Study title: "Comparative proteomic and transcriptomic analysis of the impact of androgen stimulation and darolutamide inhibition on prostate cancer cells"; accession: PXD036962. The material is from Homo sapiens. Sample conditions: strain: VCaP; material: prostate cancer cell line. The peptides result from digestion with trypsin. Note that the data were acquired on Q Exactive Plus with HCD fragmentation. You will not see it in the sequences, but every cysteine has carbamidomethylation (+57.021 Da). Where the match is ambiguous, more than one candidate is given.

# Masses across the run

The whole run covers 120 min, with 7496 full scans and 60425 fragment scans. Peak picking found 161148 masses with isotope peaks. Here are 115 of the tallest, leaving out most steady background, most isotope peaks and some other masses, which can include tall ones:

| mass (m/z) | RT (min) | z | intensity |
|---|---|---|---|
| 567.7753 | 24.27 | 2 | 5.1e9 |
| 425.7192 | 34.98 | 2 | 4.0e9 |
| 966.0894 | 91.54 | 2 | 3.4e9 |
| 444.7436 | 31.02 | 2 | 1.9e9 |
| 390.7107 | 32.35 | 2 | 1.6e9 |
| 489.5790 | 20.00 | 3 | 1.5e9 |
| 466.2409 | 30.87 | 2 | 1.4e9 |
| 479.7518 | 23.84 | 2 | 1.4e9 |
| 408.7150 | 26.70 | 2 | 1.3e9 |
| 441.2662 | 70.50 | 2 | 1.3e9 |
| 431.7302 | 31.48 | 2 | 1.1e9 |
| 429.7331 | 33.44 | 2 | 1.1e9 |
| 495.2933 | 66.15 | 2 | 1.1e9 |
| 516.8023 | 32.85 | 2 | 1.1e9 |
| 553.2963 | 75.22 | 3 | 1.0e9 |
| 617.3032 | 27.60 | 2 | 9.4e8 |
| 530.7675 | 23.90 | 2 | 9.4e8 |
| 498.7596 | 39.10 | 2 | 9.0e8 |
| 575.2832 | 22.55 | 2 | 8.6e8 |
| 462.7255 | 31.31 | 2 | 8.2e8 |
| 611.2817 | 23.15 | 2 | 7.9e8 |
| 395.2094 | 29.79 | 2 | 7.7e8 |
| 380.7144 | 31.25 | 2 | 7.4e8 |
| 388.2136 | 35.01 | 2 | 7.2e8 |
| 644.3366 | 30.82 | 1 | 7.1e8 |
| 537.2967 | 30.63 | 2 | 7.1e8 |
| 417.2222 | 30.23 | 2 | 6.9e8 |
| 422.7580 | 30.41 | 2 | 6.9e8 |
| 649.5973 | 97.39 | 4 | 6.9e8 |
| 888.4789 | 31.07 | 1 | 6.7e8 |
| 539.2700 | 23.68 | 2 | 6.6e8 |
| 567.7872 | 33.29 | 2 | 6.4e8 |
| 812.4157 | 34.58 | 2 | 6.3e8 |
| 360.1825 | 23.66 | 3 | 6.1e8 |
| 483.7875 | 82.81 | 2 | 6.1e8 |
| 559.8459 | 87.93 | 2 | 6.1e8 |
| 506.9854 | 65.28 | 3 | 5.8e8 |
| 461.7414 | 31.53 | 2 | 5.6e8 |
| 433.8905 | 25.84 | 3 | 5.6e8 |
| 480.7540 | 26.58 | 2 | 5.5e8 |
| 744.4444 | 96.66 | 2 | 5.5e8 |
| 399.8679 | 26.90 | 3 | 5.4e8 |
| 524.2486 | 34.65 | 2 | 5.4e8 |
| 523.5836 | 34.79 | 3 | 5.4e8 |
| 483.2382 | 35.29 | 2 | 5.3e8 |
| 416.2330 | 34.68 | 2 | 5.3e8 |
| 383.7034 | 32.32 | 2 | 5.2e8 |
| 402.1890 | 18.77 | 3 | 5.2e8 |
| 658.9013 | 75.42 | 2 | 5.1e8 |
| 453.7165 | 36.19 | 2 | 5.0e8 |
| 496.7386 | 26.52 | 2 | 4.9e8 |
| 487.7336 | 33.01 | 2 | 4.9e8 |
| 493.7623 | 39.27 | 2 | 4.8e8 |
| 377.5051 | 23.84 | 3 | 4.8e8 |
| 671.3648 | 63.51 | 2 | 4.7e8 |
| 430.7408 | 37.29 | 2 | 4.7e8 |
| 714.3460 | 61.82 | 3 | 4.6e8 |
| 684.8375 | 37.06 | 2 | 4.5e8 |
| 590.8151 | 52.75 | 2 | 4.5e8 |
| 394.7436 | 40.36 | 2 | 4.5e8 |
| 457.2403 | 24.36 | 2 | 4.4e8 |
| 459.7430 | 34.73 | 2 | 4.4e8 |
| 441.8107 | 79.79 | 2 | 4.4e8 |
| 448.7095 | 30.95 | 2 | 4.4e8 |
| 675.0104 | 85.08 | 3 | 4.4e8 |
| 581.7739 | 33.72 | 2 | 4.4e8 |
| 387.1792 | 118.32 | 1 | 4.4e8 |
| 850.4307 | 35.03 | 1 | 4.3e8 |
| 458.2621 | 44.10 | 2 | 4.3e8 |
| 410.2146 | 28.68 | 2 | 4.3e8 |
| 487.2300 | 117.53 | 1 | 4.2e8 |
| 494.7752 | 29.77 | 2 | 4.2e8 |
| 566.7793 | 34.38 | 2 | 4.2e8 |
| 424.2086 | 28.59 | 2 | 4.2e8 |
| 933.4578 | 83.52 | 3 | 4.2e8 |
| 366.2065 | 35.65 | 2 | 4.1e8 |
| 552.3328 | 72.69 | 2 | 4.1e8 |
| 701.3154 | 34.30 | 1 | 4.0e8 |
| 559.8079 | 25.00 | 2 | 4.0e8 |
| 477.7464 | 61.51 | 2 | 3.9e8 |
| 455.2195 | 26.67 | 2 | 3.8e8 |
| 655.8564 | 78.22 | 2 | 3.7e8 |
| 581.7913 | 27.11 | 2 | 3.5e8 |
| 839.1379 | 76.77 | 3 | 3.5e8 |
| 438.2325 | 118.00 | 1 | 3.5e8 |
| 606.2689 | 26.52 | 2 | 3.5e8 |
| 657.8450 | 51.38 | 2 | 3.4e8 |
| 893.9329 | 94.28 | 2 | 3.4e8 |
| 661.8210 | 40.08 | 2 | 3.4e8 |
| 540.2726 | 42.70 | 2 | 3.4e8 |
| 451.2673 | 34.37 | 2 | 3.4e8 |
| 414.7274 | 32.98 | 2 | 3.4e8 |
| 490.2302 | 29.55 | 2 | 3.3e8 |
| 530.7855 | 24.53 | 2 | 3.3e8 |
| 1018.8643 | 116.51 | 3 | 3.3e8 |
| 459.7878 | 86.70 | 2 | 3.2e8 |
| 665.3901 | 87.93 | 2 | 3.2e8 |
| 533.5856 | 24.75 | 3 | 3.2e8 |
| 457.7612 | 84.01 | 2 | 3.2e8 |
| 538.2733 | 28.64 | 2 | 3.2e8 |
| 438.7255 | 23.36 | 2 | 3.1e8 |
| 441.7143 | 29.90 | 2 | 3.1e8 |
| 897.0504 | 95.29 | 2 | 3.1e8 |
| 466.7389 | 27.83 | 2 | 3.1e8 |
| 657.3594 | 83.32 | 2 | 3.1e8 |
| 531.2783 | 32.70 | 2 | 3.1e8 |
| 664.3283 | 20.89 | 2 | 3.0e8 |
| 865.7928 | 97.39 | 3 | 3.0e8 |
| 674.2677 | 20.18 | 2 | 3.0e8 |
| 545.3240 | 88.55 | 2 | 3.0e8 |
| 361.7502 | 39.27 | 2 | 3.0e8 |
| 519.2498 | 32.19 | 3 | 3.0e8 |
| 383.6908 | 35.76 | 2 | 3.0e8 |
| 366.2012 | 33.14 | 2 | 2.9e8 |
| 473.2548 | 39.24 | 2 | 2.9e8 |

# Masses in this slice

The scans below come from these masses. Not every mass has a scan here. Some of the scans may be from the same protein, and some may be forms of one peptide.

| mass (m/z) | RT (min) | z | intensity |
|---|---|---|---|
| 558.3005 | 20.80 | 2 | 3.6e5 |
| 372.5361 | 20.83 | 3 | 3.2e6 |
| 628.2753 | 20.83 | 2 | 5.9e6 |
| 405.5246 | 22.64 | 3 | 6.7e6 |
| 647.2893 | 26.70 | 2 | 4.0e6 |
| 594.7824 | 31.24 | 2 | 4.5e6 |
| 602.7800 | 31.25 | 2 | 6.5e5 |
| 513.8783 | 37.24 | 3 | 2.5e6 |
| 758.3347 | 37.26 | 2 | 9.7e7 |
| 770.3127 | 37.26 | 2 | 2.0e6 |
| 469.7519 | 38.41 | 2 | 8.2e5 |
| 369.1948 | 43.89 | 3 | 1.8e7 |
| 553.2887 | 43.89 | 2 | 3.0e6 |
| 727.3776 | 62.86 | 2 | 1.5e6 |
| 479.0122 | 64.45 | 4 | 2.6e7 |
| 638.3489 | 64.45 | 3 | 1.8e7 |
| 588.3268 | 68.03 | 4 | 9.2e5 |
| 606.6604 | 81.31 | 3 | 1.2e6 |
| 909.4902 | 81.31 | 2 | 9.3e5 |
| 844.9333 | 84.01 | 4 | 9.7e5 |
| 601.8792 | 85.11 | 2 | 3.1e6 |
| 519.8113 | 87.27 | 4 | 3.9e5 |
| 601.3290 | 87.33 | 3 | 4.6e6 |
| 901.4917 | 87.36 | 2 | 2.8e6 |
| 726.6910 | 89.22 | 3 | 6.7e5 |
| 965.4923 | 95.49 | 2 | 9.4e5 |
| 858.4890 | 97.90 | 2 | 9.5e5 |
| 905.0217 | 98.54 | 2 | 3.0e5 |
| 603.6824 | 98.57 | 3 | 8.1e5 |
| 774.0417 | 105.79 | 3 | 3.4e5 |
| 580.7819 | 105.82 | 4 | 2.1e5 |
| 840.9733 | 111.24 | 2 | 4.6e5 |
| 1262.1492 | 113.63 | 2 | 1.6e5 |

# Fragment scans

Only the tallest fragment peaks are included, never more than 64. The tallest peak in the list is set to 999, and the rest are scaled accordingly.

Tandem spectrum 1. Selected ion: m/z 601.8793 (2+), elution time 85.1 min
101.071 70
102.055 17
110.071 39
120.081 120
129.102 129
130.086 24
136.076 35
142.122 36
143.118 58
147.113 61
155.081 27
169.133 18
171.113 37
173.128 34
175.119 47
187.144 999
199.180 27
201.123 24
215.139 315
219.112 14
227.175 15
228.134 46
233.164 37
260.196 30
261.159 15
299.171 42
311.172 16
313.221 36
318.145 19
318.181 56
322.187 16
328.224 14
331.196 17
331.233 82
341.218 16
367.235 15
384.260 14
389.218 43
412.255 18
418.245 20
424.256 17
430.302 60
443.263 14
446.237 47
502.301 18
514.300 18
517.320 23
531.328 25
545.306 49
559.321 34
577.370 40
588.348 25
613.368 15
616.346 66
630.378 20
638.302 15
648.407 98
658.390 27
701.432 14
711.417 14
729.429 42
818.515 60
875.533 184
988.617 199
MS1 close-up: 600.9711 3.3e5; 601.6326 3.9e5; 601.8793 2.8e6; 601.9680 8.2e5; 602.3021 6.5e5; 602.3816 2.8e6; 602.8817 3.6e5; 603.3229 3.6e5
Ions assigned: 147.113 [y1], 260.196 [y2], 331.233 [y3], 430.302 [y4], 577.370 [y5], 648.407 [y6], 818.515 [y8], 875.533 [y9], 988.617 [y10], 215.139 [b2], 328.224 [b3], 129.102 [y1-H2O], 130.086 [y1-NH3], 313.221 [y3-H2O], 367.235 [b4-H2O], 424.256 [b5-H2O], 187.144 [a2], 143.118 [internal-LG-CO], 171.113 [internal-LG], 199.180 [internal-IL-CO], 219.112 [internal-AF], 227.175 [internal-IL], 228.134 [internal-LGG], 299.171 [internal-GGIA], 318.181 [internal-AFV], 341.218 [internal-ILGG], 389.218 [internal-GIAF], 120.081 [imm(F)]
Shortlist:
1. TILGGIAFVAIK (99%)

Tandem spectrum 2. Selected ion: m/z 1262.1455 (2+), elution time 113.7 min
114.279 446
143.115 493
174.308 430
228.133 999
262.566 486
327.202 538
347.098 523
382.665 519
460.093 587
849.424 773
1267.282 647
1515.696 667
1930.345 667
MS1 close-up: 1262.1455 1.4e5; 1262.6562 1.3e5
Ions assigned: 849.424 [y8], 228.133 [b2], 327.202 [b3]
Shortlist:
1. LNVWVALLNLEN[Deamidated]MYGSQESLTK (30%)
2. LNVWVALLN[Deamidated]LENMYGSQESLTK (25%)

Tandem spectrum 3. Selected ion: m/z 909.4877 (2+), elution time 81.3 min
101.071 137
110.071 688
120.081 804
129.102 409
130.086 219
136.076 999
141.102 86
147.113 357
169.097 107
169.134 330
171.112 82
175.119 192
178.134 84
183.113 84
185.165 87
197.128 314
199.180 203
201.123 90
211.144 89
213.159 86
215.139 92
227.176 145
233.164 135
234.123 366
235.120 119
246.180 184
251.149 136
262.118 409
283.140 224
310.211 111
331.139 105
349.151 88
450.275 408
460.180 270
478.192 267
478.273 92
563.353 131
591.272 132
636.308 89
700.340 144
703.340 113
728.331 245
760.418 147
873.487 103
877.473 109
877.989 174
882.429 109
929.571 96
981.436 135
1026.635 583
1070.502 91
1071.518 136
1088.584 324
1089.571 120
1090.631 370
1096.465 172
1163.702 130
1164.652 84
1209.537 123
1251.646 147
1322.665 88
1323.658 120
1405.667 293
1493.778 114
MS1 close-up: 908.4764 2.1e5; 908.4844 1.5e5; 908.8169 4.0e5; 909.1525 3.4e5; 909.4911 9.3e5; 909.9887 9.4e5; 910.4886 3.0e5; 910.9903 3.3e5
Ions assigned: 147.113 [y1], 246.180 [y2], 450.275 [y4], 563.353 [y5], 1090.631 [y10], 262.118 [b2], 349.151 [b3], 478.192 [b4], 591.272 [b5], 728.331 [b6], 129.102 [y1-H2O], 130.086 [y1-NH3], 1026.635 [y10-CH4SO], 331.139 [b3-H2O], 460.180 [b4-H2O], 234.123 [a2], 700.340 [a6], 110.071 [imm(H)], 120.081 [imm(F)]
Shortlist:
1. NFSEIHPGM[Oxidation]LLIGFVK (99%)

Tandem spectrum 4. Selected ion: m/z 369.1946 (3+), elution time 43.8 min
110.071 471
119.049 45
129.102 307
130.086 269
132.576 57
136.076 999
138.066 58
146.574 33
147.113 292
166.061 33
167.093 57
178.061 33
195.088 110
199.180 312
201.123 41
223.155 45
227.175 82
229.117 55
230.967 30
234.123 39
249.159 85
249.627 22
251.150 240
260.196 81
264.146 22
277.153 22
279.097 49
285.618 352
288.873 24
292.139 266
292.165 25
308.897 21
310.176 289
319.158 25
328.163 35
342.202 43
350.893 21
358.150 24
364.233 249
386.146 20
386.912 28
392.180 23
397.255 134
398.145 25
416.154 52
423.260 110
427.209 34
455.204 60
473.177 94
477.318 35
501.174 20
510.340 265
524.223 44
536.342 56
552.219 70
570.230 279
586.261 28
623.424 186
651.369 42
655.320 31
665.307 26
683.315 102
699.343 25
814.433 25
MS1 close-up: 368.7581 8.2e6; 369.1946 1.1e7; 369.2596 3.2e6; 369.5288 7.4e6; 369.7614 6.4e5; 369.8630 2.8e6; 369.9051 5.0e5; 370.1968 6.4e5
Ions assigned: 147.113 [y1], 310.176 [y2], 423.260 [y3], 536.342 [y4], 651.369 [y5], 814.433 [y6], 292.139 [b3], 146.574 [b3²⁺], 455.204 [b4], 570.230 [b5], 285.618 [b5²⁺], 683.315 [b6], 129.102 [y1-H2O], 130.086 [y1-NH3], 292.165 [y2-H2O], 552.219 [b5-H2O], 665.307 [b6-H2O], 264.146 [a3], 427.209 [a4], 655.320 [a6], 167.093 [internal-GH-CO], 195.088 [internal-GH], 199.180 [internal-IL-CO], 201.123 [internal-DI-CO], 227.175 [internal-IL], 229.117 [internal-DI], 249.159 [internal-LY-CO], 277.153 [internal-LY], 279.097 [internal-YD], 342.202 [internal-DIL], 358.150 [internal-GHY], 392.180 [internal-YDI], 416.154 [internal-HYD], 473.177 [internal-GHYD], 110.071 [imm(H)], 136.076 [imm(Y)]
Shortlist:
1. PGHYDILYK (99%)

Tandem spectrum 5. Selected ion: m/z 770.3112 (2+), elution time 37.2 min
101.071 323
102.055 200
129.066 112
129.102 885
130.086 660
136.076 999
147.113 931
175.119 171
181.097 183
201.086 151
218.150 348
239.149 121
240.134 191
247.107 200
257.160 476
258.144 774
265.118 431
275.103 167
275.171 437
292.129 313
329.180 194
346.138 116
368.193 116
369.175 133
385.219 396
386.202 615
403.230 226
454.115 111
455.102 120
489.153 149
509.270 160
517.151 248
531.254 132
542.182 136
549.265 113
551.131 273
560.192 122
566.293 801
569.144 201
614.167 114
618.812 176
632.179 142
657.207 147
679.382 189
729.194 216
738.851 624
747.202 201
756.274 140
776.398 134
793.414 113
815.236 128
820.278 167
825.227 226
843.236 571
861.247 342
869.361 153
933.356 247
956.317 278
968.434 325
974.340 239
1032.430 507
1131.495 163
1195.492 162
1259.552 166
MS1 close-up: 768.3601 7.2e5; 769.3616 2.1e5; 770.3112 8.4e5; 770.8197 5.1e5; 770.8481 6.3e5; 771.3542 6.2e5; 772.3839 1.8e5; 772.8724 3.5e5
Ions assigned: 147.113 [y1], 275.171 [y2], 403.230 [y3], 566.293 [y4], 679.382 [y5], 793.414 [y6], 517.151 [b4], 632.179 [b5], 747.202 [b6], 861.247 [b7], 974.340 [b8], 129.102 [y1-H2O], 130.086 [y1-NH3], 257.160 [y2-H2O], 258.144 [y2-NH3], 385.219 [y3-H2O], 386.202 [y3-NH3], 549.265 [y4-NH3], 776.398 [y6-NH3], 275.103 [b2-H2O], 346.138 [b3-H2O], 614.167 [b5-H2O], 729.194 [b6-H2O], 843.236 [b7-H2O], 956.317 [b8-H2O], 102.055 [a1], 265.118 [a2], 489.153 [a4], 292.129 [internal-YQ], 455.102 [internal-AE[Cation:Al]DD], 101.071 [imm(Q)], 136.076 [imm(Y)]
Shortlist:
1. EYAEDDNIYQQK and an aluminium ion in place of three protons (+23.958 Da), position not fixed by the fragments (90%)

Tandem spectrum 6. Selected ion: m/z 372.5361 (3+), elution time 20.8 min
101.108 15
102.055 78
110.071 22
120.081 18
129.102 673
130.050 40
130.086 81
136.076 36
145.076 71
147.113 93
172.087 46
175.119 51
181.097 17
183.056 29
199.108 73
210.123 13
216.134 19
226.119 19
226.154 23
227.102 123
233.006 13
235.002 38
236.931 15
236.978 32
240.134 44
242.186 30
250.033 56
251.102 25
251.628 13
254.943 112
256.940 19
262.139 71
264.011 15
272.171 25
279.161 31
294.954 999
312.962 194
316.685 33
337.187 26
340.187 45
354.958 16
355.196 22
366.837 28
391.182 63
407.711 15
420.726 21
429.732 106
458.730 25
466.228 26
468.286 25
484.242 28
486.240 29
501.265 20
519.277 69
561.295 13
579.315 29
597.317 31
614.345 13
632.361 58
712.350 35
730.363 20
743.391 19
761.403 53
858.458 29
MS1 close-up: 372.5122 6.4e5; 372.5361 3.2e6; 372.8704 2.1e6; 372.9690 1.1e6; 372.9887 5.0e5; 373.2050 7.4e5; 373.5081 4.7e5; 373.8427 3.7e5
Ions assigned: 147.113 [y1], 262.139 [y2], 391.182 [y3], 519.277 [y4], 632.361 [y5], 316.685 [y5²⁺], 761.403 [y6], 858.458 [y7], 429.732 [y7²⁺], 130.050 [b1], 355.196 [b3], 484.242 [b4], 129.102 [y1-H2O], 130.086 [y1-NH3], 501.265 [y4-H2O], 251.628 [y4-NH3²⁺], 614.345 [y5-H2O], 743.391 [y6-H2O], 420.726 [y7-H2O²⁺], 240.134 [b2-H2O], 337.187 [b3-H2O], 466.228 [b4-H2O], 579.315 [b5-H2O], 102.055 [a1], 340.187 [internal-PEL], 712.350 [internal-PELKED], 101.108 [imm(K)]
Shortlist:
1. [Acetyl]-SKPELKEDK (99%)

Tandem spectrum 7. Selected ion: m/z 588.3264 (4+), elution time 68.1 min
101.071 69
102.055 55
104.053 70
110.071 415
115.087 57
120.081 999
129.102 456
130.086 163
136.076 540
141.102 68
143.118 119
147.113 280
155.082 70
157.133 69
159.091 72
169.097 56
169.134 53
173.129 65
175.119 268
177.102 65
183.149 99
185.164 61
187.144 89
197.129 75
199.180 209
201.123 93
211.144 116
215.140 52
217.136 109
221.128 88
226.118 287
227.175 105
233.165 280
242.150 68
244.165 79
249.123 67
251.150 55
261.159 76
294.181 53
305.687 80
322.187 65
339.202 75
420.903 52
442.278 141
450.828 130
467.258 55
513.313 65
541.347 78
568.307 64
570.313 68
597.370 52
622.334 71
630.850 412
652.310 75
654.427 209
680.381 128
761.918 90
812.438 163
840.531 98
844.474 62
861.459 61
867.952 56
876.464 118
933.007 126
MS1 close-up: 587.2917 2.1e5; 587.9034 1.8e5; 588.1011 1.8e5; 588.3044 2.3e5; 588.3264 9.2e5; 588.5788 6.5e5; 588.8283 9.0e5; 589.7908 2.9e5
Ions assigned: 175.119 [y1], 513.313 [y4], 305.687 [y5²⁺], 844.474 [y7], 630.850 [y10²⁺], 420.903 [y10³⁺], 680.381 [y11²⁺], 761.918 [y12²⁺], 812.438 [y13²⁺], 876.464 [y14²⁺], 933.007 [y15²⁺], 622.334 [y15³⁺], 261.159 [b2], 867.952 [y14-NH3²⁺], 233.165 [a2], 169.134 [internal-VP-CO], 197.129 [internal-VP], 226.118 [internal-PQ], 242.150 [internal-QL], 339.202 [internal-PQL], 467.258 [internal-PQLQ], 568.307 [internal-PQLQT], 101.071 [imm(Q)], 110.071 [imm(H)], 120.081 [imm(F)], 136.076 [imm(Y)]
Shortlist:
1. LFPQLQTYVPYRPHPPQLR (99%)

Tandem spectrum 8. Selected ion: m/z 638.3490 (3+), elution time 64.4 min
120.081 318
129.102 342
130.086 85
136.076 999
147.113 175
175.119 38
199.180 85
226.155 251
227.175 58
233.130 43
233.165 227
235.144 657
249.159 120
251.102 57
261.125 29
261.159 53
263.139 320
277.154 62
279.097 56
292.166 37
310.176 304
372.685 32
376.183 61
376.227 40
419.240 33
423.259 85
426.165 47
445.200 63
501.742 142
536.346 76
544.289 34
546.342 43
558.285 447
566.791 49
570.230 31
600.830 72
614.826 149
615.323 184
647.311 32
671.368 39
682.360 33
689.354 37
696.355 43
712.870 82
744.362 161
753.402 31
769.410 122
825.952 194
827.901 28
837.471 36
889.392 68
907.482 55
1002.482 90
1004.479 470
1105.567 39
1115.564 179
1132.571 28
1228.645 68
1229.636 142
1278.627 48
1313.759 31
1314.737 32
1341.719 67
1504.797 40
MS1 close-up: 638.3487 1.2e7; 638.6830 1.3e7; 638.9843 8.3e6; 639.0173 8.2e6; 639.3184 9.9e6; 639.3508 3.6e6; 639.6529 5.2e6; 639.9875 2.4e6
Relative to scan 4, this peptide measures about 807.46 Da heavier. The peaks in common include scan 4's y1, y2, y3 and y4. Shifted by that mass, divided by the ion's charge: scan 4's b5²⁺ to 689.354 (b11²⁺ here).
Ions assigned: 147.113 [y1], 310.176 [y2], 423.259 [y3], 536.346 [y4], 1105.567 [y9], 712.870 [y11²⁺], 769.410 [y12²⁺], 825.952 [y13²⁺], 907.482 [y14²⁺], 263.139 [b2], 376.227 [b3], 689.354 [b11²⁺], 129.102 [y1-H2O], 130.086 [y1-NH3], 292.166 [y2-H2O], 235.144 [a2], 199.180 [internal-LL-CO], 227.175 [internal-LL], 249.159 [internal-YL-CO], 251.102 [internal-YD-CO], 277.154 [internal-YL], 279.097 [internal-YD], 546.342 [internal-LLYR], 570.230 [internal-PGHYD], 136.076 [imm(Y)]
Shortlist:
1. VYLLYRPGHYDILYK (99%)

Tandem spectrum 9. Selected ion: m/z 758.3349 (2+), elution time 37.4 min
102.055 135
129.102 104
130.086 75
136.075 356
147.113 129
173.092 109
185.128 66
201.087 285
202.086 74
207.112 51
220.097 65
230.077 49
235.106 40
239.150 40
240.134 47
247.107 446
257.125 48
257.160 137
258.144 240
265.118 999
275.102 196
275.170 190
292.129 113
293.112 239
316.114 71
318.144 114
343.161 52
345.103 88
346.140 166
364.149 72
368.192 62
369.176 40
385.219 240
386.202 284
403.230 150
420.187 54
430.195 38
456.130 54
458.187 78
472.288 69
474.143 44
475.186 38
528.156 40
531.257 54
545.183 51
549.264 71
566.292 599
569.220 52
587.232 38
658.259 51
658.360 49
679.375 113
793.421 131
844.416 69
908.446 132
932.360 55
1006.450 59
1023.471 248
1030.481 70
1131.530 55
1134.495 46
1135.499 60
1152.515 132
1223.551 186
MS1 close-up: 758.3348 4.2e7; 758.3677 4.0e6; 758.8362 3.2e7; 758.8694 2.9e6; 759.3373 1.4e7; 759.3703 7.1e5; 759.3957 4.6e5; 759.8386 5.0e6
Compared with scan 5, this peptide measures about 23.95 Da lighter. The peaks in common include that scan's y1, y2, y3, y4, y5 and y6.
Ions assigned: 147.113 [y1], 275.170 [y2], 403.230 [y3], 566.292 [y4], 679.375 [y5], 793.421 [y6], 908.446 [y7], 1023.471 [y8], 1152.515 [y9], 1223.551 [y10], 293.112 [b2], 364.149 [b3], 129.102 [y1-H2O], 130.086 [y1-NH3], 257.160 [y2-H2O], 258.144 [y2-NH3], 385.219 [y3-H2O], 386.202 [y3-NH3], 549.264 [y4-NH3], 1006.450 [y8-NH3], 1134.495 [y9-H2O], 275.102 [b2-H2O], 346.140 [b3-H2O], 475.186 [b4-H2O], 932.360 [b8-H2O], 102.055 [a1], 265.118 [a2], 173.092 [internal-AE-CO], 201.087 [internal-AE], 207.112 [internal-YA-CO], 230.077 [internal-DN], 235.106 [internal-YA], 257.125 [internal-QQ], 292.129 [internal-YQ], 316.114 [internal-AED], 343.161 [internal-DNI], 345.103 [internal-DDN], 420.187 [internal-YQQ], 458.187 [internal-DDNI], 474.143 [internal-EDDN], 136.075 [imm(Y)], 1135.499 [y9-H2O 13C]
Shortlist:
1. EYAEDDNIYQQK (99%)

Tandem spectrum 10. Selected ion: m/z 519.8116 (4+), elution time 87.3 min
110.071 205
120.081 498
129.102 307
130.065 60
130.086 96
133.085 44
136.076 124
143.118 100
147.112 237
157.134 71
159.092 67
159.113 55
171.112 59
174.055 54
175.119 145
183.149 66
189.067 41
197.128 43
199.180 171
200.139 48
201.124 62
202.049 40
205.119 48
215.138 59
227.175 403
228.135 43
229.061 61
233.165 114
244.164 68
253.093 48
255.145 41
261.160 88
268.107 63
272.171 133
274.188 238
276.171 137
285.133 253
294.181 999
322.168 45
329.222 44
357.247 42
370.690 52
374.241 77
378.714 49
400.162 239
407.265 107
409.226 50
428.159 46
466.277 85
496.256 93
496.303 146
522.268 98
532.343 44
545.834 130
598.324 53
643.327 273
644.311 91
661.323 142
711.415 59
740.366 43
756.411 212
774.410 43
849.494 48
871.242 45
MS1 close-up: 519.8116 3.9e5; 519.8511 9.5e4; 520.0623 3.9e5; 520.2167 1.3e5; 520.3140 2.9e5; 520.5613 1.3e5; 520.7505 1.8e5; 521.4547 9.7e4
Ions assigned: 175.119 [y1], 274.188 [y2], 661.323 [y6], 774.410 [y7], 329.222 [b3], 496.303 [b9²⁺], 545.834 [b10²⁺], 756.411 [y7-H2O], 110.071 [imm(H)]
Shortlist:
1. KISAIHILDVLVLNGTDVR (90%)

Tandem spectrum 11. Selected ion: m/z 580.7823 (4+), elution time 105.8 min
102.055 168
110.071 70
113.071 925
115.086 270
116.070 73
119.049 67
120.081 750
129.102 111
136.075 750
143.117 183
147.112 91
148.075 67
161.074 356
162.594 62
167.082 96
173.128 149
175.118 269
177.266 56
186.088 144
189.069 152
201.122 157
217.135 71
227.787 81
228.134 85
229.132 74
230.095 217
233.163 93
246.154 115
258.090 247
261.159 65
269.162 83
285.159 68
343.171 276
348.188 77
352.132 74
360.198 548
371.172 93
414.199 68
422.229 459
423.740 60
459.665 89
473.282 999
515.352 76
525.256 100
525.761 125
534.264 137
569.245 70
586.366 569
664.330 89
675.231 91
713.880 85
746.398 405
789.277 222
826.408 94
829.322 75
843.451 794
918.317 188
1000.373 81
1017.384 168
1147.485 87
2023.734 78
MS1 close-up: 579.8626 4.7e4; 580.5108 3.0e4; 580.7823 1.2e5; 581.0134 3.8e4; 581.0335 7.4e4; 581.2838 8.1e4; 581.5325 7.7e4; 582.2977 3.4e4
Ions assigned: 175.118 [y1], 246.154 [y2], 360.198 [y3], 473.282 [y4], 586.366 [y5], 746.398 [y6], 843.451 [y7], 422.229 [y7²⁺], 189.069 [b2], 352.132 [b3], 675.231 [b6], 789.277 [b7], 918.317 [b8], 1017.384 [b9], 229.132 [y2-NH3], 343.171 [y3-NH3], 826.408 [y7-NH3], 1000.373 [b9-NH3], 161.074 [a2], 173.128 [internal-LS-CO], 186.088 [internal-NA], 201.122 [internal-LS], 228.134 [internal-LN], 230.095 [internal-PC-CO], 233.163 [internal-FL-CO], 258.090 [internal-PC], 261.159 [internal-FL], 371.172 [internal-LPC], 102.055 [imm(E)], 120.081 [imm(F)], 136.075 [imm(Y)]
Shortlist:
1. GMYGIENEVFLSLPCILNAR, carrying an aluminium ion in place of three protons (+23.958 Da) at an undetermined site (90%)

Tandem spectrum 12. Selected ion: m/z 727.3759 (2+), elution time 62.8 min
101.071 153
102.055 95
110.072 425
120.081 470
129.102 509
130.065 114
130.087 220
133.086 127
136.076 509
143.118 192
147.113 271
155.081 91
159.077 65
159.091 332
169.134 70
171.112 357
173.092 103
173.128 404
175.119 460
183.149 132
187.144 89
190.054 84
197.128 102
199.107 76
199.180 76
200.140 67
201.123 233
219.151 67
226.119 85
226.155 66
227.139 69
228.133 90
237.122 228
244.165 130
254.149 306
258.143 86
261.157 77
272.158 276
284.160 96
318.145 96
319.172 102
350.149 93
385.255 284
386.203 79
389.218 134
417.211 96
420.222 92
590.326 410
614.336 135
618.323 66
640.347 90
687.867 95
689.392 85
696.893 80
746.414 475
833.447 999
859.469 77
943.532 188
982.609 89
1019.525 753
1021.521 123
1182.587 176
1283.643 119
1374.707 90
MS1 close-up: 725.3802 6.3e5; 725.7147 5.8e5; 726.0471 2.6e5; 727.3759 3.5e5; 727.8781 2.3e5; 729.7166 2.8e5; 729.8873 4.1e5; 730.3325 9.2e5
Ions assigned: 175.119 [y1], 319.172 [y3], 420.222 [y4], 590.326 [y6], 689.392 [y7], 746.414 [y8], 833.447 [y9], 1019.525 [y10], 1182.587 [y11], 1283.643 [y12], 171.112 [b2], 272.158 [b3], 254.149 [b3-H2O], 417.211 [b4-H2O], 143.118 [a2], 244.165 [a3], 155.081 [internal-AT-H2O], 159.077 [internal-TG], 173.092 [internal-AT], 350.149 [internal-YW], 136.076 [imm(Y)], 159.091 [imm(W)]
Shortlist:
1. VATYWSGVGLTGSR (99%)

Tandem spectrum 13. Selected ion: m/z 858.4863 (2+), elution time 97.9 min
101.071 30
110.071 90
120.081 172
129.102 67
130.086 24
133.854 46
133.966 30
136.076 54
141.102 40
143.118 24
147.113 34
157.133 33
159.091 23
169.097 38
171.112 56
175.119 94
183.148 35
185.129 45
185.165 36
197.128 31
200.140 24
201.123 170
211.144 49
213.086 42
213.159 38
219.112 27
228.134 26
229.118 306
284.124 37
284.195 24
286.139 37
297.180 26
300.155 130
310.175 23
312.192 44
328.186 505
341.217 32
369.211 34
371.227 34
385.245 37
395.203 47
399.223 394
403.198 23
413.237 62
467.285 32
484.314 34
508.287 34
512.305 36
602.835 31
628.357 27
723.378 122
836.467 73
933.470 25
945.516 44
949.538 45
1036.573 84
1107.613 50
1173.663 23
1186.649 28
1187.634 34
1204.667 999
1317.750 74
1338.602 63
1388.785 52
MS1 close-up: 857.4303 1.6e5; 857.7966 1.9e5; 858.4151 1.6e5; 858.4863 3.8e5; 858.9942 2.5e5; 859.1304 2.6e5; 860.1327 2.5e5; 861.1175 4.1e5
Ions assigned: 175.119 [y1], 395.203 [y3], 508.287 [y4], 723.378 [y6], 836.467 [y7], 949.538 [y8], 1036.573 [y9], 1107.613 [y10], 1204.667 [y11], 602.835 [y11²⁺], 1317.750 [y12], 1388.785 [y13], 229.118 [b2], 328.186 [b3], 399.223 [b4], 512.305 [b5], 1186.649 [y11-H2O], 1187.634 [y11-NH3], 310.175 [b3-H2O], 201.123 [a2], 371.227 [a4], 484.314 [a5], 141.102 [internal-PA-CO], 143.118 [internal-VA-CO], 157.133 [internal-AL-CO], 169.097 [internal-PA], 171.112 [internal-VA], 183.148 [internal-LP-CO], 185.129 [internal-AL], 185.165 [internal-LV-CO], 211.144 [internal-LP], 213.159 [internal-LV], 284.195 [internal-LVA], 369.211 [internal-LPAS], 385.245 [internal-ASLI], 101.071 [imm(Q)], 136.076 [imm(Y)]
Shortlist:
1. DLVALPASLISQIGYR (99%)

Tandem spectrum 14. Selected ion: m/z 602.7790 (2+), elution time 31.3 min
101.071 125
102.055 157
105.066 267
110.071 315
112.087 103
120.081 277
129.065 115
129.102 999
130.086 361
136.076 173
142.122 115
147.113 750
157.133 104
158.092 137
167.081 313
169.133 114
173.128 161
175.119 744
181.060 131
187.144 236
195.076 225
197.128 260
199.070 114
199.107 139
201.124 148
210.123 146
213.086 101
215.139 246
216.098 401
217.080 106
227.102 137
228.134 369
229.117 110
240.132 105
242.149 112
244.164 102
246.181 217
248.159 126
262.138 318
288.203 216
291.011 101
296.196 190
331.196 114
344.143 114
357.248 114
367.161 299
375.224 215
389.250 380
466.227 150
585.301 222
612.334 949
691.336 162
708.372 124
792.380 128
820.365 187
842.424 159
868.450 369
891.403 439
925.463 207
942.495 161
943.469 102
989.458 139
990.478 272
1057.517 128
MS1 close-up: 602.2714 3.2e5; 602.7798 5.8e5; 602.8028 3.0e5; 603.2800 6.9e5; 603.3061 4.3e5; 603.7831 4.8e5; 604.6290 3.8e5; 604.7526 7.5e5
Ions assigned: 147.113 [y1], 246.181 [y2], 612.334 [y6], 842.424 [y8], 989.458 [y9], 216.098 [b2], 129.102 [y1-H2O], 130.086 [y1-NH3], 925.463 [y9-CH4SO], 199.070 [b2-NH3], 367.161 [internal-PGPD], 466.227 [internal-PGPDV], 101.071 [imm(Q)], 102.055 [imm(E)]
Shortlist:
1. SQM[Oxidation]TEPGPDVK (99%)

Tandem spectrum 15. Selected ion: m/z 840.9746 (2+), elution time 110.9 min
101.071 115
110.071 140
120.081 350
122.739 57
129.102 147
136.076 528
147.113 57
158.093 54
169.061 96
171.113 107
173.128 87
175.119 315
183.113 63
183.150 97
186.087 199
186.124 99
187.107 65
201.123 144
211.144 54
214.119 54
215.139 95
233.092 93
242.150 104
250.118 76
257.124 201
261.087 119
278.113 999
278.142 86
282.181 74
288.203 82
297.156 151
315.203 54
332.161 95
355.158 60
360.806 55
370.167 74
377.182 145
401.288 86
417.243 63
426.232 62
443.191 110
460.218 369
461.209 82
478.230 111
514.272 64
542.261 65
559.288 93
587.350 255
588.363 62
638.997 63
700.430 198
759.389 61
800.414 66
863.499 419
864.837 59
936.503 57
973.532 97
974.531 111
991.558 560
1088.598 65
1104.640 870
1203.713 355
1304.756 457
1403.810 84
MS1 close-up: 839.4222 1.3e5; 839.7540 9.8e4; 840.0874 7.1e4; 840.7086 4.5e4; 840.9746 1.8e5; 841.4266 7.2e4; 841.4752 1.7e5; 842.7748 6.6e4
Ions assigned: 175.119 [y1], 288.203 [y2], 401.288 [y3], 587.350 [y5], 700.430 [y6], 863.499 [y7], 991.558 [y8], 1104.640 [y9], 1203.713 [y10], 1304.756 [y11], 278.113 [b2], 377.182 [b3], 478.230 [b4], 158.093 [y1-NH3], 974.531 [y8-NH3], 261.087 [b2-NH3], 460.218 [b4-H2O], 559.288 [b5-H2O], 250.118 [a2], 171.113 [internal-IG], 173.128 [internal-VT-CO], 183.113 [internal-VT-H2O], 186.124 [internal-NV-CO], 201.123 [internal-VT], 214.119 [internal-NV], 242.150 [internal-IQ], 101.071 [imm(Q)], 136.076 [imm(Y)]
Shortlist:
1. YNVTVIQYIGELLR (99%)

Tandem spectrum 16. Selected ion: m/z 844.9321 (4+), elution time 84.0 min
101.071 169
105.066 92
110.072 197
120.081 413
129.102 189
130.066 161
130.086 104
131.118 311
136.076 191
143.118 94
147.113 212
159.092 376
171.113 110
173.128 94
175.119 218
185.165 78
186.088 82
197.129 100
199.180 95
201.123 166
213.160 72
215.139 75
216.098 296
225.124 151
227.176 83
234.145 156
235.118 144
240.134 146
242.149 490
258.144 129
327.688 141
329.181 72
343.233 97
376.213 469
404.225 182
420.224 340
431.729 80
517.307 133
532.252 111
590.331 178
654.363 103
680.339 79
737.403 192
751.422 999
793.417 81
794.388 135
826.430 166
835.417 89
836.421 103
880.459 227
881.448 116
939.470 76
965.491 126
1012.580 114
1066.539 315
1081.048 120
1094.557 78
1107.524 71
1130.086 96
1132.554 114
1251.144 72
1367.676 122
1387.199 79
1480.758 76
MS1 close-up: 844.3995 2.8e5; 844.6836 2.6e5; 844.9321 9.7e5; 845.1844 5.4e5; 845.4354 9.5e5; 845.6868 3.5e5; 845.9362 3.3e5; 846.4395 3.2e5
Ions assigned: 175.119 [y1], 404.225 [y3], 517.307 [y4], 654.363 [y5], 327.688 [y5²⁺], 751.422 [y6], 376.213 [y6²⁺], 880.459 [y7], 1066.539 [y8], 1081.048 [y18²⁺], 1251.144 [y21²⁺], 1387.199 [y24²⁺], 242.149 [b2], 329.181 [b3], 431.729 [y7-H2O²⁺], 225.124 [b2-NH3], 173.128 [internal-LS-CO], 185.165 [internal-LV-CO], 186.088 [internal-GQ], 197.129 [internal-TL-H2O], 201.123 [internal-LS], 213.160 [internal-LV], 215.139 [internal-TL], 216.098 [internal-QS], 235.118 [internal-PH], 101.071 [imm(Q)], 110.072 [imm(H)], 159.092 [imm(W)]
Shortlist:
1. LQSQM[Oxidation]SGQQLVEQ[Deamidated]SHVVLSTLWEPHITQR (40%)
2. LQSQM[Oxidation]SGQQ[Deamidated]LVEQSHVVLSTLWEPHITQR (20%)
3. LQSQM[Oxidation]SGQQLVEQSHVVLSTLWEPHITQR with an M+1 precursor (10%)
4. LQSQM[Oxidation]SGQ[Deamidated]QLVEQSHVVLSTLWEPHITQR (5%)

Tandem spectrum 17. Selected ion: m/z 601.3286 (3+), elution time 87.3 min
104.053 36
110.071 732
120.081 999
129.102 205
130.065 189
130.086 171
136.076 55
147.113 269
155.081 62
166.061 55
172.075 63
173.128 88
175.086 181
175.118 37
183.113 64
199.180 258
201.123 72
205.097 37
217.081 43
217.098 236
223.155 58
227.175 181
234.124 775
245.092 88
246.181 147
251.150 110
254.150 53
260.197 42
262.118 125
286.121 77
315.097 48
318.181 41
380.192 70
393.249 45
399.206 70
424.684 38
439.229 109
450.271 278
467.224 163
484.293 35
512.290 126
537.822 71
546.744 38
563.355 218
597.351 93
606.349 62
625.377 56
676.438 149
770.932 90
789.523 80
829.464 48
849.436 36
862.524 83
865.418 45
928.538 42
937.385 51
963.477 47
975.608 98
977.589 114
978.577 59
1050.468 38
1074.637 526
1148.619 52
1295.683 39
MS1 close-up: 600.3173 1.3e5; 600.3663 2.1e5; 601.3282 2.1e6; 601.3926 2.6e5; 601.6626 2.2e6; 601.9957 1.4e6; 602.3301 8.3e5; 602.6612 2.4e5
Compared with scan 3, this peptide measures about 16.00 Da lighter. Shared peaks include scan 3's b2, y1, y2, y4 and y5. Shifted by that mass: scan 3's y10 to 1074.637.
Ions assigned: 147.113 [y1], 246.181 [y2], 393.249 [y3], 450.271 [y4], 563.355 [y5], 676.438 [y6], 789.523 [y7], 977.589 [y9], 1074.637 [y10], 537.822 [y10²⁺], 606.349 [y11²⁺], 770.932 [y14²⁺], 262.118 [b2], 129.102 [y1-H2O], 130.086 [y1-NH3], 245.092 [b2-NH3], 234.124 [a2], 155.081 [internal-PG], 199.180 [internal-LL-CO], 205.097 [internal-GF], 217.081 [internal-SE], 223.155 [internal-IH-CO], 227.175 [internal-LL], 251.150 [internal-IH], 286.121 [internal-PGM], 318.181 [internal-IGF], 380.192 [internal-EIH], 399.206 [internal-PGML], 467.224 [internal-SEIH], 512.290 [internal-PGMLL], 625.377 [internal-PGMLLI], 104.053 [imm(M)], 110.071 [imm(H)], 120.081 [imm(F)]
Shortlist:
1. NFSEIHPGMLLIGFVK (99%)

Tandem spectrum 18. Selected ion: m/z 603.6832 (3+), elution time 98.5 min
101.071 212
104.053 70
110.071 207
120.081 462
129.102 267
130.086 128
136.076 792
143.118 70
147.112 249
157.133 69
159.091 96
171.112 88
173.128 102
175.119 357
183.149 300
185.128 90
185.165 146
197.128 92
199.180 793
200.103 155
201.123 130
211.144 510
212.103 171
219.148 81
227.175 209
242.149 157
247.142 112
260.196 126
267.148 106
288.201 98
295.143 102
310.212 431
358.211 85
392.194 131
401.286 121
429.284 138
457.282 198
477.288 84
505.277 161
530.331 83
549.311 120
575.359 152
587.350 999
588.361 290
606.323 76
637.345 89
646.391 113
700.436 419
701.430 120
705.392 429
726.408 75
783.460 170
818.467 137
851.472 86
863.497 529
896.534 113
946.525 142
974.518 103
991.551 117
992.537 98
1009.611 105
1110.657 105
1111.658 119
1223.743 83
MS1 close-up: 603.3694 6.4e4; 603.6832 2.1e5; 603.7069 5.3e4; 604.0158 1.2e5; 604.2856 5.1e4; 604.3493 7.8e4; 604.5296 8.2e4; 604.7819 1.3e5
Against scan 15, this peptide measures about 128.09 Da heavier. Recurring here: scan 15's y1, y2, y3, y5, y6, y7 and y8. Shifted by that mass: that scan's b3 to 505.277 (b4 here), b4 to 606.323 (b5 here).
Ions assigned: 175.119 [y1], 288.201 [y2], 401.286 [y3], 530.331 [y4], 587.350 [y5], 700.436 [y6], 863.497 [y7], 991.551 [y8], 505.277 [b4], 606.323 [b5], 705.392 [b6], 946.525 [b8], 101.071 [imm(Q)], 136.076 [imm(Y)]
Shortlist:
1. KYNVTVIQYIGELLR (99%)

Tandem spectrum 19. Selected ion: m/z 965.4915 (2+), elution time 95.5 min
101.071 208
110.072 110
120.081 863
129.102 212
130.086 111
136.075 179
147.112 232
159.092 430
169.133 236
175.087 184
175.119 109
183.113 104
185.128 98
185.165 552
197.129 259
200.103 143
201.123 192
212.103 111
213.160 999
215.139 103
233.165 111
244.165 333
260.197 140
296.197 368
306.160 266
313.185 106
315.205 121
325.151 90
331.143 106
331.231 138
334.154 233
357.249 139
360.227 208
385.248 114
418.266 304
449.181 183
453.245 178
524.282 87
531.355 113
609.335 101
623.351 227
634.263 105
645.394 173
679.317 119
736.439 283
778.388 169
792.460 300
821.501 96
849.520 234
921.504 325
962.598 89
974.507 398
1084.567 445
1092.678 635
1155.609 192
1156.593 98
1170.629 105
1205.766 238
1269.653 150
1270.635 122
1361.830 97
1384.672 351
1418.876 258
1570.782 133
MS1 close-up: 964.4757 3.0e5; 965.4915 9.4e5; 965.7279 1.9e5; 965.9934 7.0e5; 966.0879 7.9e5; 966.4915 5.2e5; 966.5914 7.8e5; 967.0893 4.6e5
Ions assigned: 147.112 [y1], 260.197 [y2], 331.231 [y3], 418.266 [y4], 531.355 [y5], 645.394 [y6], 792.460 [y7], 921.504 [y8], 1084.567 [y9], 1155.609 [y10], 1269.653 [y11], 1384.672 [y12], 213.160 [b2], 360.227 [b3], 129.102 [y1-H2O], 130.086 [y1-NH3], 185.165 [a2], 185.128 [internal-AL], 306.160 [internal-FW-CO], 334.154 [internal-FW], 449.181 [internal-FWD], 120.081 [imm(F)], 136.075 [imm(Y)], 159.092 [imm(W)]
Shortlist:
1. VLFWDNAYEFNLSALK (99%)
Likely also present: VTIAQGGVLPNIQAVLLPK [z=2] - 201.123 [b2], 244.165 [y2], 357.249 [y3], 1092.678 [y10], 1205.766 [y11], 1418.876 [y14]

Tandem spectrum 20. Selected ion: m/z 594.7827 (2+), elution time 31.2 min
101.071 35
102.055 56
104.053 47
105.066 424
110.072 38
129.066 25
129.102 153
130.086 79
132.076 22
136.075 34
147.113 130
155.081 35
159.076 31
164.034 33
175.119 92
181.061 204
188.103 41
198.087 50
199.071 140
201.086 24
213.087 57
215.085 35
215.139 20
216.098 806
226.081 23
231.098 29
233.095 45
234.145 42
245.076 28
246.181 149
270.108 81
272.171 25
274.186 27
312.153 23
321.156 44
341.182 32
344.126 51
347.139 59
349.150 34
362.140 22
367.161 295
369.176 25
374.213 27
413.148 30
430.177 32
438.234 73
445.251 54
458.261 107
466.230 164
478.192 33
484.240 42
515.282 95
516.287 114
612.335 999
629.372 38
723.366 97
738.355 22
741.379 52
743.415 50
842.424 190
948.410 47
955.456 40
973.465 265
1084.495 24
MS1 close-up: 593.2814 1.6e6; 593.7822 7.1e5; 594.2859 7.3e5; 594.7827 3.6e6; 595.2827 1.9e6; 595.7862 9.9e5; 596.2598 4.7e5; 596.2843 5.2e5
Compared with scan 14, the neutral mass is about 15.99 Da lighter. The peaks in common include scan 14's b2, y1, y2, y6 and y8. Shifted by that mass: scan 14's y9 to 973.465.
Ions assigned: 147.113 [y1], 246.181 [y2], 458.261 [y4], 515.282 [y5], 612.335 [y6], 741.379 [y7], 842.424 [y8], 973.465 [y9], 216.098 [b2], 347.139 [b3], 129.102 [y1-H2O], 130.086 [y1-NH3], 723.366 [y7-H2O], 955.456 [y9-H2O], 1084.495 [y10-NH3], 198.087 [b2-H2O], 199.071 [b2-NH3], 430.177 [b4-H2O], 188.103 [a2], 155.081 [internal-PG], 213.087 [internal-PD], 215.085 [internal-MT-H2O], 231.098 [internal-TE], 233.095 [internal-MT], 270.108 [internal-GPD], 312.153 [internal-PDV], 344.126 [internal-MTE-H2O], 362.140 [internal-MTE], 367.161 [internal-PGPD], 369.176 [internal-GPDV], 466.230 [internal-PGPDV], 101.071 [imm(Q)], 102.055 [imm(E)], 104.053 [imm(M)]
Shortlist:
1. SQMTEPGPDVK (99%)

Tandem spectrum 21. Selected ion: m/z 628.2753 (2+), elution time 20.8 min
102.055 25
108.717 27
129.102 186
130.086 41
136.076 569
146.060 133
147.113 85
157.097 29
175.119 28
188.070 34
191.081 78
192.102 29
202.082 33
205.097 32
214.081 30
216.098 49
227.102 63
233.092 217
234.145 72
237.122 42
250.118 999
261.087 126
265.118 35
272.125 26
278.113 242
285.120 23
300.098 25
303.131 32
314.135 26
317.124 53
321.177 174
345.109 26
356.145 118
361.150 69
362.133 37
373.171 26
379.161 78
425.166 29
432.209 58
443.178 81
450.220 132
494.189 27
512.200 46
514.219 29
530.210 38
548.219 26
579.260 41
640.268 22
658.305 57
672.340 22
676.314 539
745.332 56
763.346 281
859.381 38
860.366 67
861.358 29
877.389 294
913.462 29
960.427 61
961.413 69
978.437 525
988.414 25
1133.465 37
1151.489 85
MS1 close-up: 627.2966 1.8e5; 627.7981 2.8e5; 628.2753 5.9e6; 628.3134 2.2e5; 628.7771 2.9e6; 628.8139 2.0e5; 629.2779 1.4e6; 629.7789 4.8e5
Ions assigned: 147.113 [y1], 234.145 [y2], 321.177 [y3], 450.220 [y4], 579.260 [y5], 676.314 [y6], 763.346 [y7], 877.389 [y8], 978.437 [y9], 278.113 [b2], 379.161 [b3], 129.102 [y1-H2O], 130.086 [y1-NH3], 432.209 [y4-H2O], 658.305 [y6-H2O], 745.332 [y7-H2O], 373.171 [y7-H2O²⁺], 859.381 [y8-H2O], 860.366 [y8-NH3], 960.427 [y9-H2O], 961.413 [y9-NH3], 261.087 [b2-NH3], 361.150 [b3-H2O], 362.133 [b3-NH3], 250.118 [a2], 202.082 [internal-NS], 216.098 [internal-TN], 227.102 [internal-PE], 237.122 [internal-YT-CO], 265.118 [internal-YT], 285.120 [internal-TNS-H2O], 303.131 [internal-TNS], 314.135 [internal-SPE], 356.145 [internal-PEE], 443.178 [internal-SPEE], 530.210 [internal-PEESS], 102.055 [imm(E)], 136.076 [imm(Y)]
Shortlist:
1. NYTNSPEESSK (99%)

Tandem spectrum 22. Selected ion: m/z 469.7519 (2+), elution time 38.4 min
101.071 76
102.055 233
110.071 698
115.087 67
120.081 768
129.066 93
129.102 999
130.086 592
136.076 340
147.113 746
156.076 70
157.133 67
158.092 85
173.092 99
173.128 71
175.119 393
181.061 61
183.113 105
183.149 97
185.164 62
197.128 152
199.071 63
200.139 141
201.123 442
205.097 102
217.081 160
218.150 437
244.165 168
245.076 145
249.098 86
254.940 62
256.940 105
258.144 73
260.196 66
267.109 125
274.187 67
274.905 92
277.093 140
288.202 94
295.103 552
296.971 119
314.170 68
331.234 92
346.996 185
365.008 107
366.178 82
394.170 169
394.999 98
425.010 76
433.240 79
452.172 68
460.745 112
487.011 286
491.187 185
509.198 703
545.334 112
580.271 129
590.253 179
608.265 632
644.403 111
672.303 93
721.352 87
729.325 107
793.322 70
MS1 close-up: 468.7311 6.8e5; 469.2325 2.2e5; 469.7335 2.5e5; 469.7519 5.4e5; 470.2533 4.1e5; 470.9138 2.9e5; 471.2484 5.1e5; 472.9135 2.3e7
Ions assigned: 147.113 [y1], 218.150 [y2], 331.234 [y3], 545.334 [y5], 644.403 [y6], 295.103 [b2], 394.170 [b3], 509.198 [b4], 608.265 [b5], 721.352 [b6], 129.102 [y1-H2O], 130.086 [y1-NH3], 200.139 [y2-H2O], 201.123 [y2-NH3], 277.093 [b2-H2O], 491.187 [b4-H2O], 590.253 [b5-H2O], 267.109 [a2], 366.178 [a3], 580.271 [a5], 460.745 [precursor-H2O²⁺], 314.170 [internal-VDV], 102.055 [imm(E)], 110.071 [imm(H)]
Shortlist:
1. [Formyl]-EHVDVIAK (85%)

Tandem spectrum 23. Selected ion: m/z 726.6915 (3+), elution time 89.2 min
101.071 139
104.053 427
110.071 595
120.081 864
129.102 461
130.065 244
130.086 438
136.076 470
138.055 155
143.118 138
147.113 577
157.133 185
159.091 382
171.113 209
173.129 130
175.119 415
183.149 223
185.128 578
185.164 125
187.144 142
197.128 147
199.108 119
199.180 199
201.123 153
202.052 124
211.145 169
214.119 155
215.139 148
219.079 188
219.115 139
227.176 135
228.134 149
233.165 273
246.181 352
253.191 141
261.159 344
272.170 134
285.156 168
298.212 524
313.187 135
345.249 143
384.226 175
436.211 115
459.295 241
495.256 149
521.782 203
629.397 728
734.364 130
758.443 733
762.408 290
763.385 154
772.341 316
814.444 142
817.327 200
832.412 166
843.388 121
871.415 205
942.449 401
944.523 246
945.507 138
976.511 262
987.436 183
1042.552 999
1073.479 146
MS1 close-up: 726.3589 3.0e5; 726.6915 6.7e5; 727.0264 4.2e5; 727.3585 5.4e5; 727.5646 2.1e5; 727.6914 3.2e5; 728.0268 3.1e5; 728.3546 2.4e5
Ions assigned: -
Shortlist: none found

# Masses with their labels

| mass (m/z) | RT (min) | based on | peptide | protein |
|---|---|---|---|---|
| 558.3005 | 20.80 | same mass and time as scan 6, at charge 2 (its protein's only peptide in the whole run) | [Acetyl]-SKPELKEDK | ORC2 (rests on one peptide) |
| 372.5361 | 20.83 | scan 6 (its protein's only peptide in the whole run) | [Acetyl]-SKPELKEDK | ORC2 (rests on one peptide) |
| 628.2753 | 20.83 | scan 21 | NYTNSPEESSK | IMPACT |
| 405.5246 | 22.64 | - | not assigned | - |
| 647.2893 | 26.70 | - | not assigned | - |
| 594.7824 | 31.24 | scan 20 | SQMTEPGPDVK | IMPACT |
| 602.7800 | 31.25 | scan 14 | SQM[Oxidation]TEPGPDVK | IMPACT |
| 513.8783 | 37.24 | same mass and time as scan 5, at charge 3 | EYAEDDNIYQQK with an aluminium ion in place of three protons (+23.958 Da) (unlocalised) | OTUB1 |
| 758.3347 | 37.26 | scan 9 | EYAEDDNIYQQK | OTUB1 |
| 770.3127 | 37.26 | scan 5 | EYAEDDNIYQQK plus an aluminium ion in place of three protons (+23.958 Da), site not determined | OTUB1 |
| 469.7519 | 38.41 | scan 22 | [Formyl]-EHVDVIAK | PDCD11 |
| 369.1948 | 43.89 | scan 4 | PGHYDILYK | OTUB1 |
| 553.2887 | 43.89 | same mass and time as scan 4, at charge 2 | PGHYDILYK | OTUB1 |
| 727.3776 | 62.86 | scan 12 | VATYWSGVGLTGSR | NUDT14 |
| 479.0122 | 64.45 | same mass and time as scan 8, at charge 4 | VYLLYRPGHYDILYK | OTUB1 |
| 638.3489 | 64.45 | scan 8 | VYLLYRPGHYDILYK | OTUB1 |
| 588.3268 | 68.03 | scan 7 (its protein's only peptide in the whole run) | LFPQLQTYVPYRPHPPQLR | PLEKHA7 (rests on one peptide) |
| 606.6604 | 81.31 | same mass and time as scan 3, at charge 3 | NFSEIHPGM[Oxidation]LLIGFVK | PDCD11 |
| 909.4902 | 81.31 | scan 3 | NFSEIHPGM[Oxidation]LLIGFVK | PDCD11 |
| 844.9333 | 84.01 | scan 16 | LQSQM[Oxidation]SGQQLVEQ[Deamidated]SHVVLSTLWEPHITQR (only a guess) | COASY, if the peptide is right |
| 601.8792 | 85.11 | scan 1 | TILGGIAFVAIK | MARCHF5 |
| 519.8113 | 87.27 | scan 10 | KISAIHILDVLVLNGTDVR | CMTR1 |
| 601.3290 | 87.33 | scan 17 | NFSEIHPGMLLIGFVK | PDCD11 |
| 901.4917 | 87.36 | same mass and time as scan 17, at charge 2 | NFSEIHPGMLLIGFVK | PDCD11 |
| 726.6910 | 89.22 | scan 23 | not assigned | - |
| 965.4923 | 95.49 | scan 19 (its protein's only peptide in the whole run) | VLFWDNAYEFNLSALK | PRMT2 (rests on one peptide) |
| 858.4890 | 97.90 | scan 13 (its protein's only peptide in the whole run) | DLVALPASLISQIGYR | NACC2 (rests on one peptide) |
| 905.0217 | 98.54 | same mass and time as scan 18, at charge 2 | KYNVTVIQYIGELLR | SLC27A2 |
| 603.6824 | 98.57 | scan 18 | KYNVTVIQYIGELLR | SLC27A2 |
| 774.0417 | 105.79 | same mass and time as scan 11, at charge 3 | GMYGIENEVFLSLPCILNAR with an aluminium ion in place of three protons (+23.958 Da); the site is not settled | LDHB |
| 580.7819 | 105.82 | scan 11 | GMYGIENEVFLSLPCILNAR with an aluminium ion in place of three protons (+23.958 Da); the site is not settled | LDHB |
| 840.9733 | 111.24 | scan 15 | YNVTVIQYIGELLR | SLC27A2 |
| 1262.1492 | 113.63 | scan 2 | LNVWVALLNLEN[Deamidated]MYGSQESLTK (only a guess) | PDCD11, if the peptide is right |

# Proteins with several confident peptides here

- Scans 3, 17 and 22: 2 peptides of Protein RRP5 homolog (PDCD11, Q14690). These scans cover residues 722-737 and 1759-1766 of its 1871 residues. Scan 2 may belong here too.
- Scans 4, 5, 8 and 9: 3 peptides of Ubiquitin thioesterase OTUB1 (OTUB1, Q96FW1). These scans cover residues 60-71 and 257-271 of its 271 residues.
- Scans 14, 20 and 21: 2 peptides of Protein IMPACT (IMPACT, Q9P2X3). These scans cover residues 117-127 and 293-303 of its 320 residues.
- Scans 15 and 18: 2 peptides of Long-chain fatty acid transport protein 2 (SLC27A2, O14975). These scans cover residues 303-317 of its 620 residues.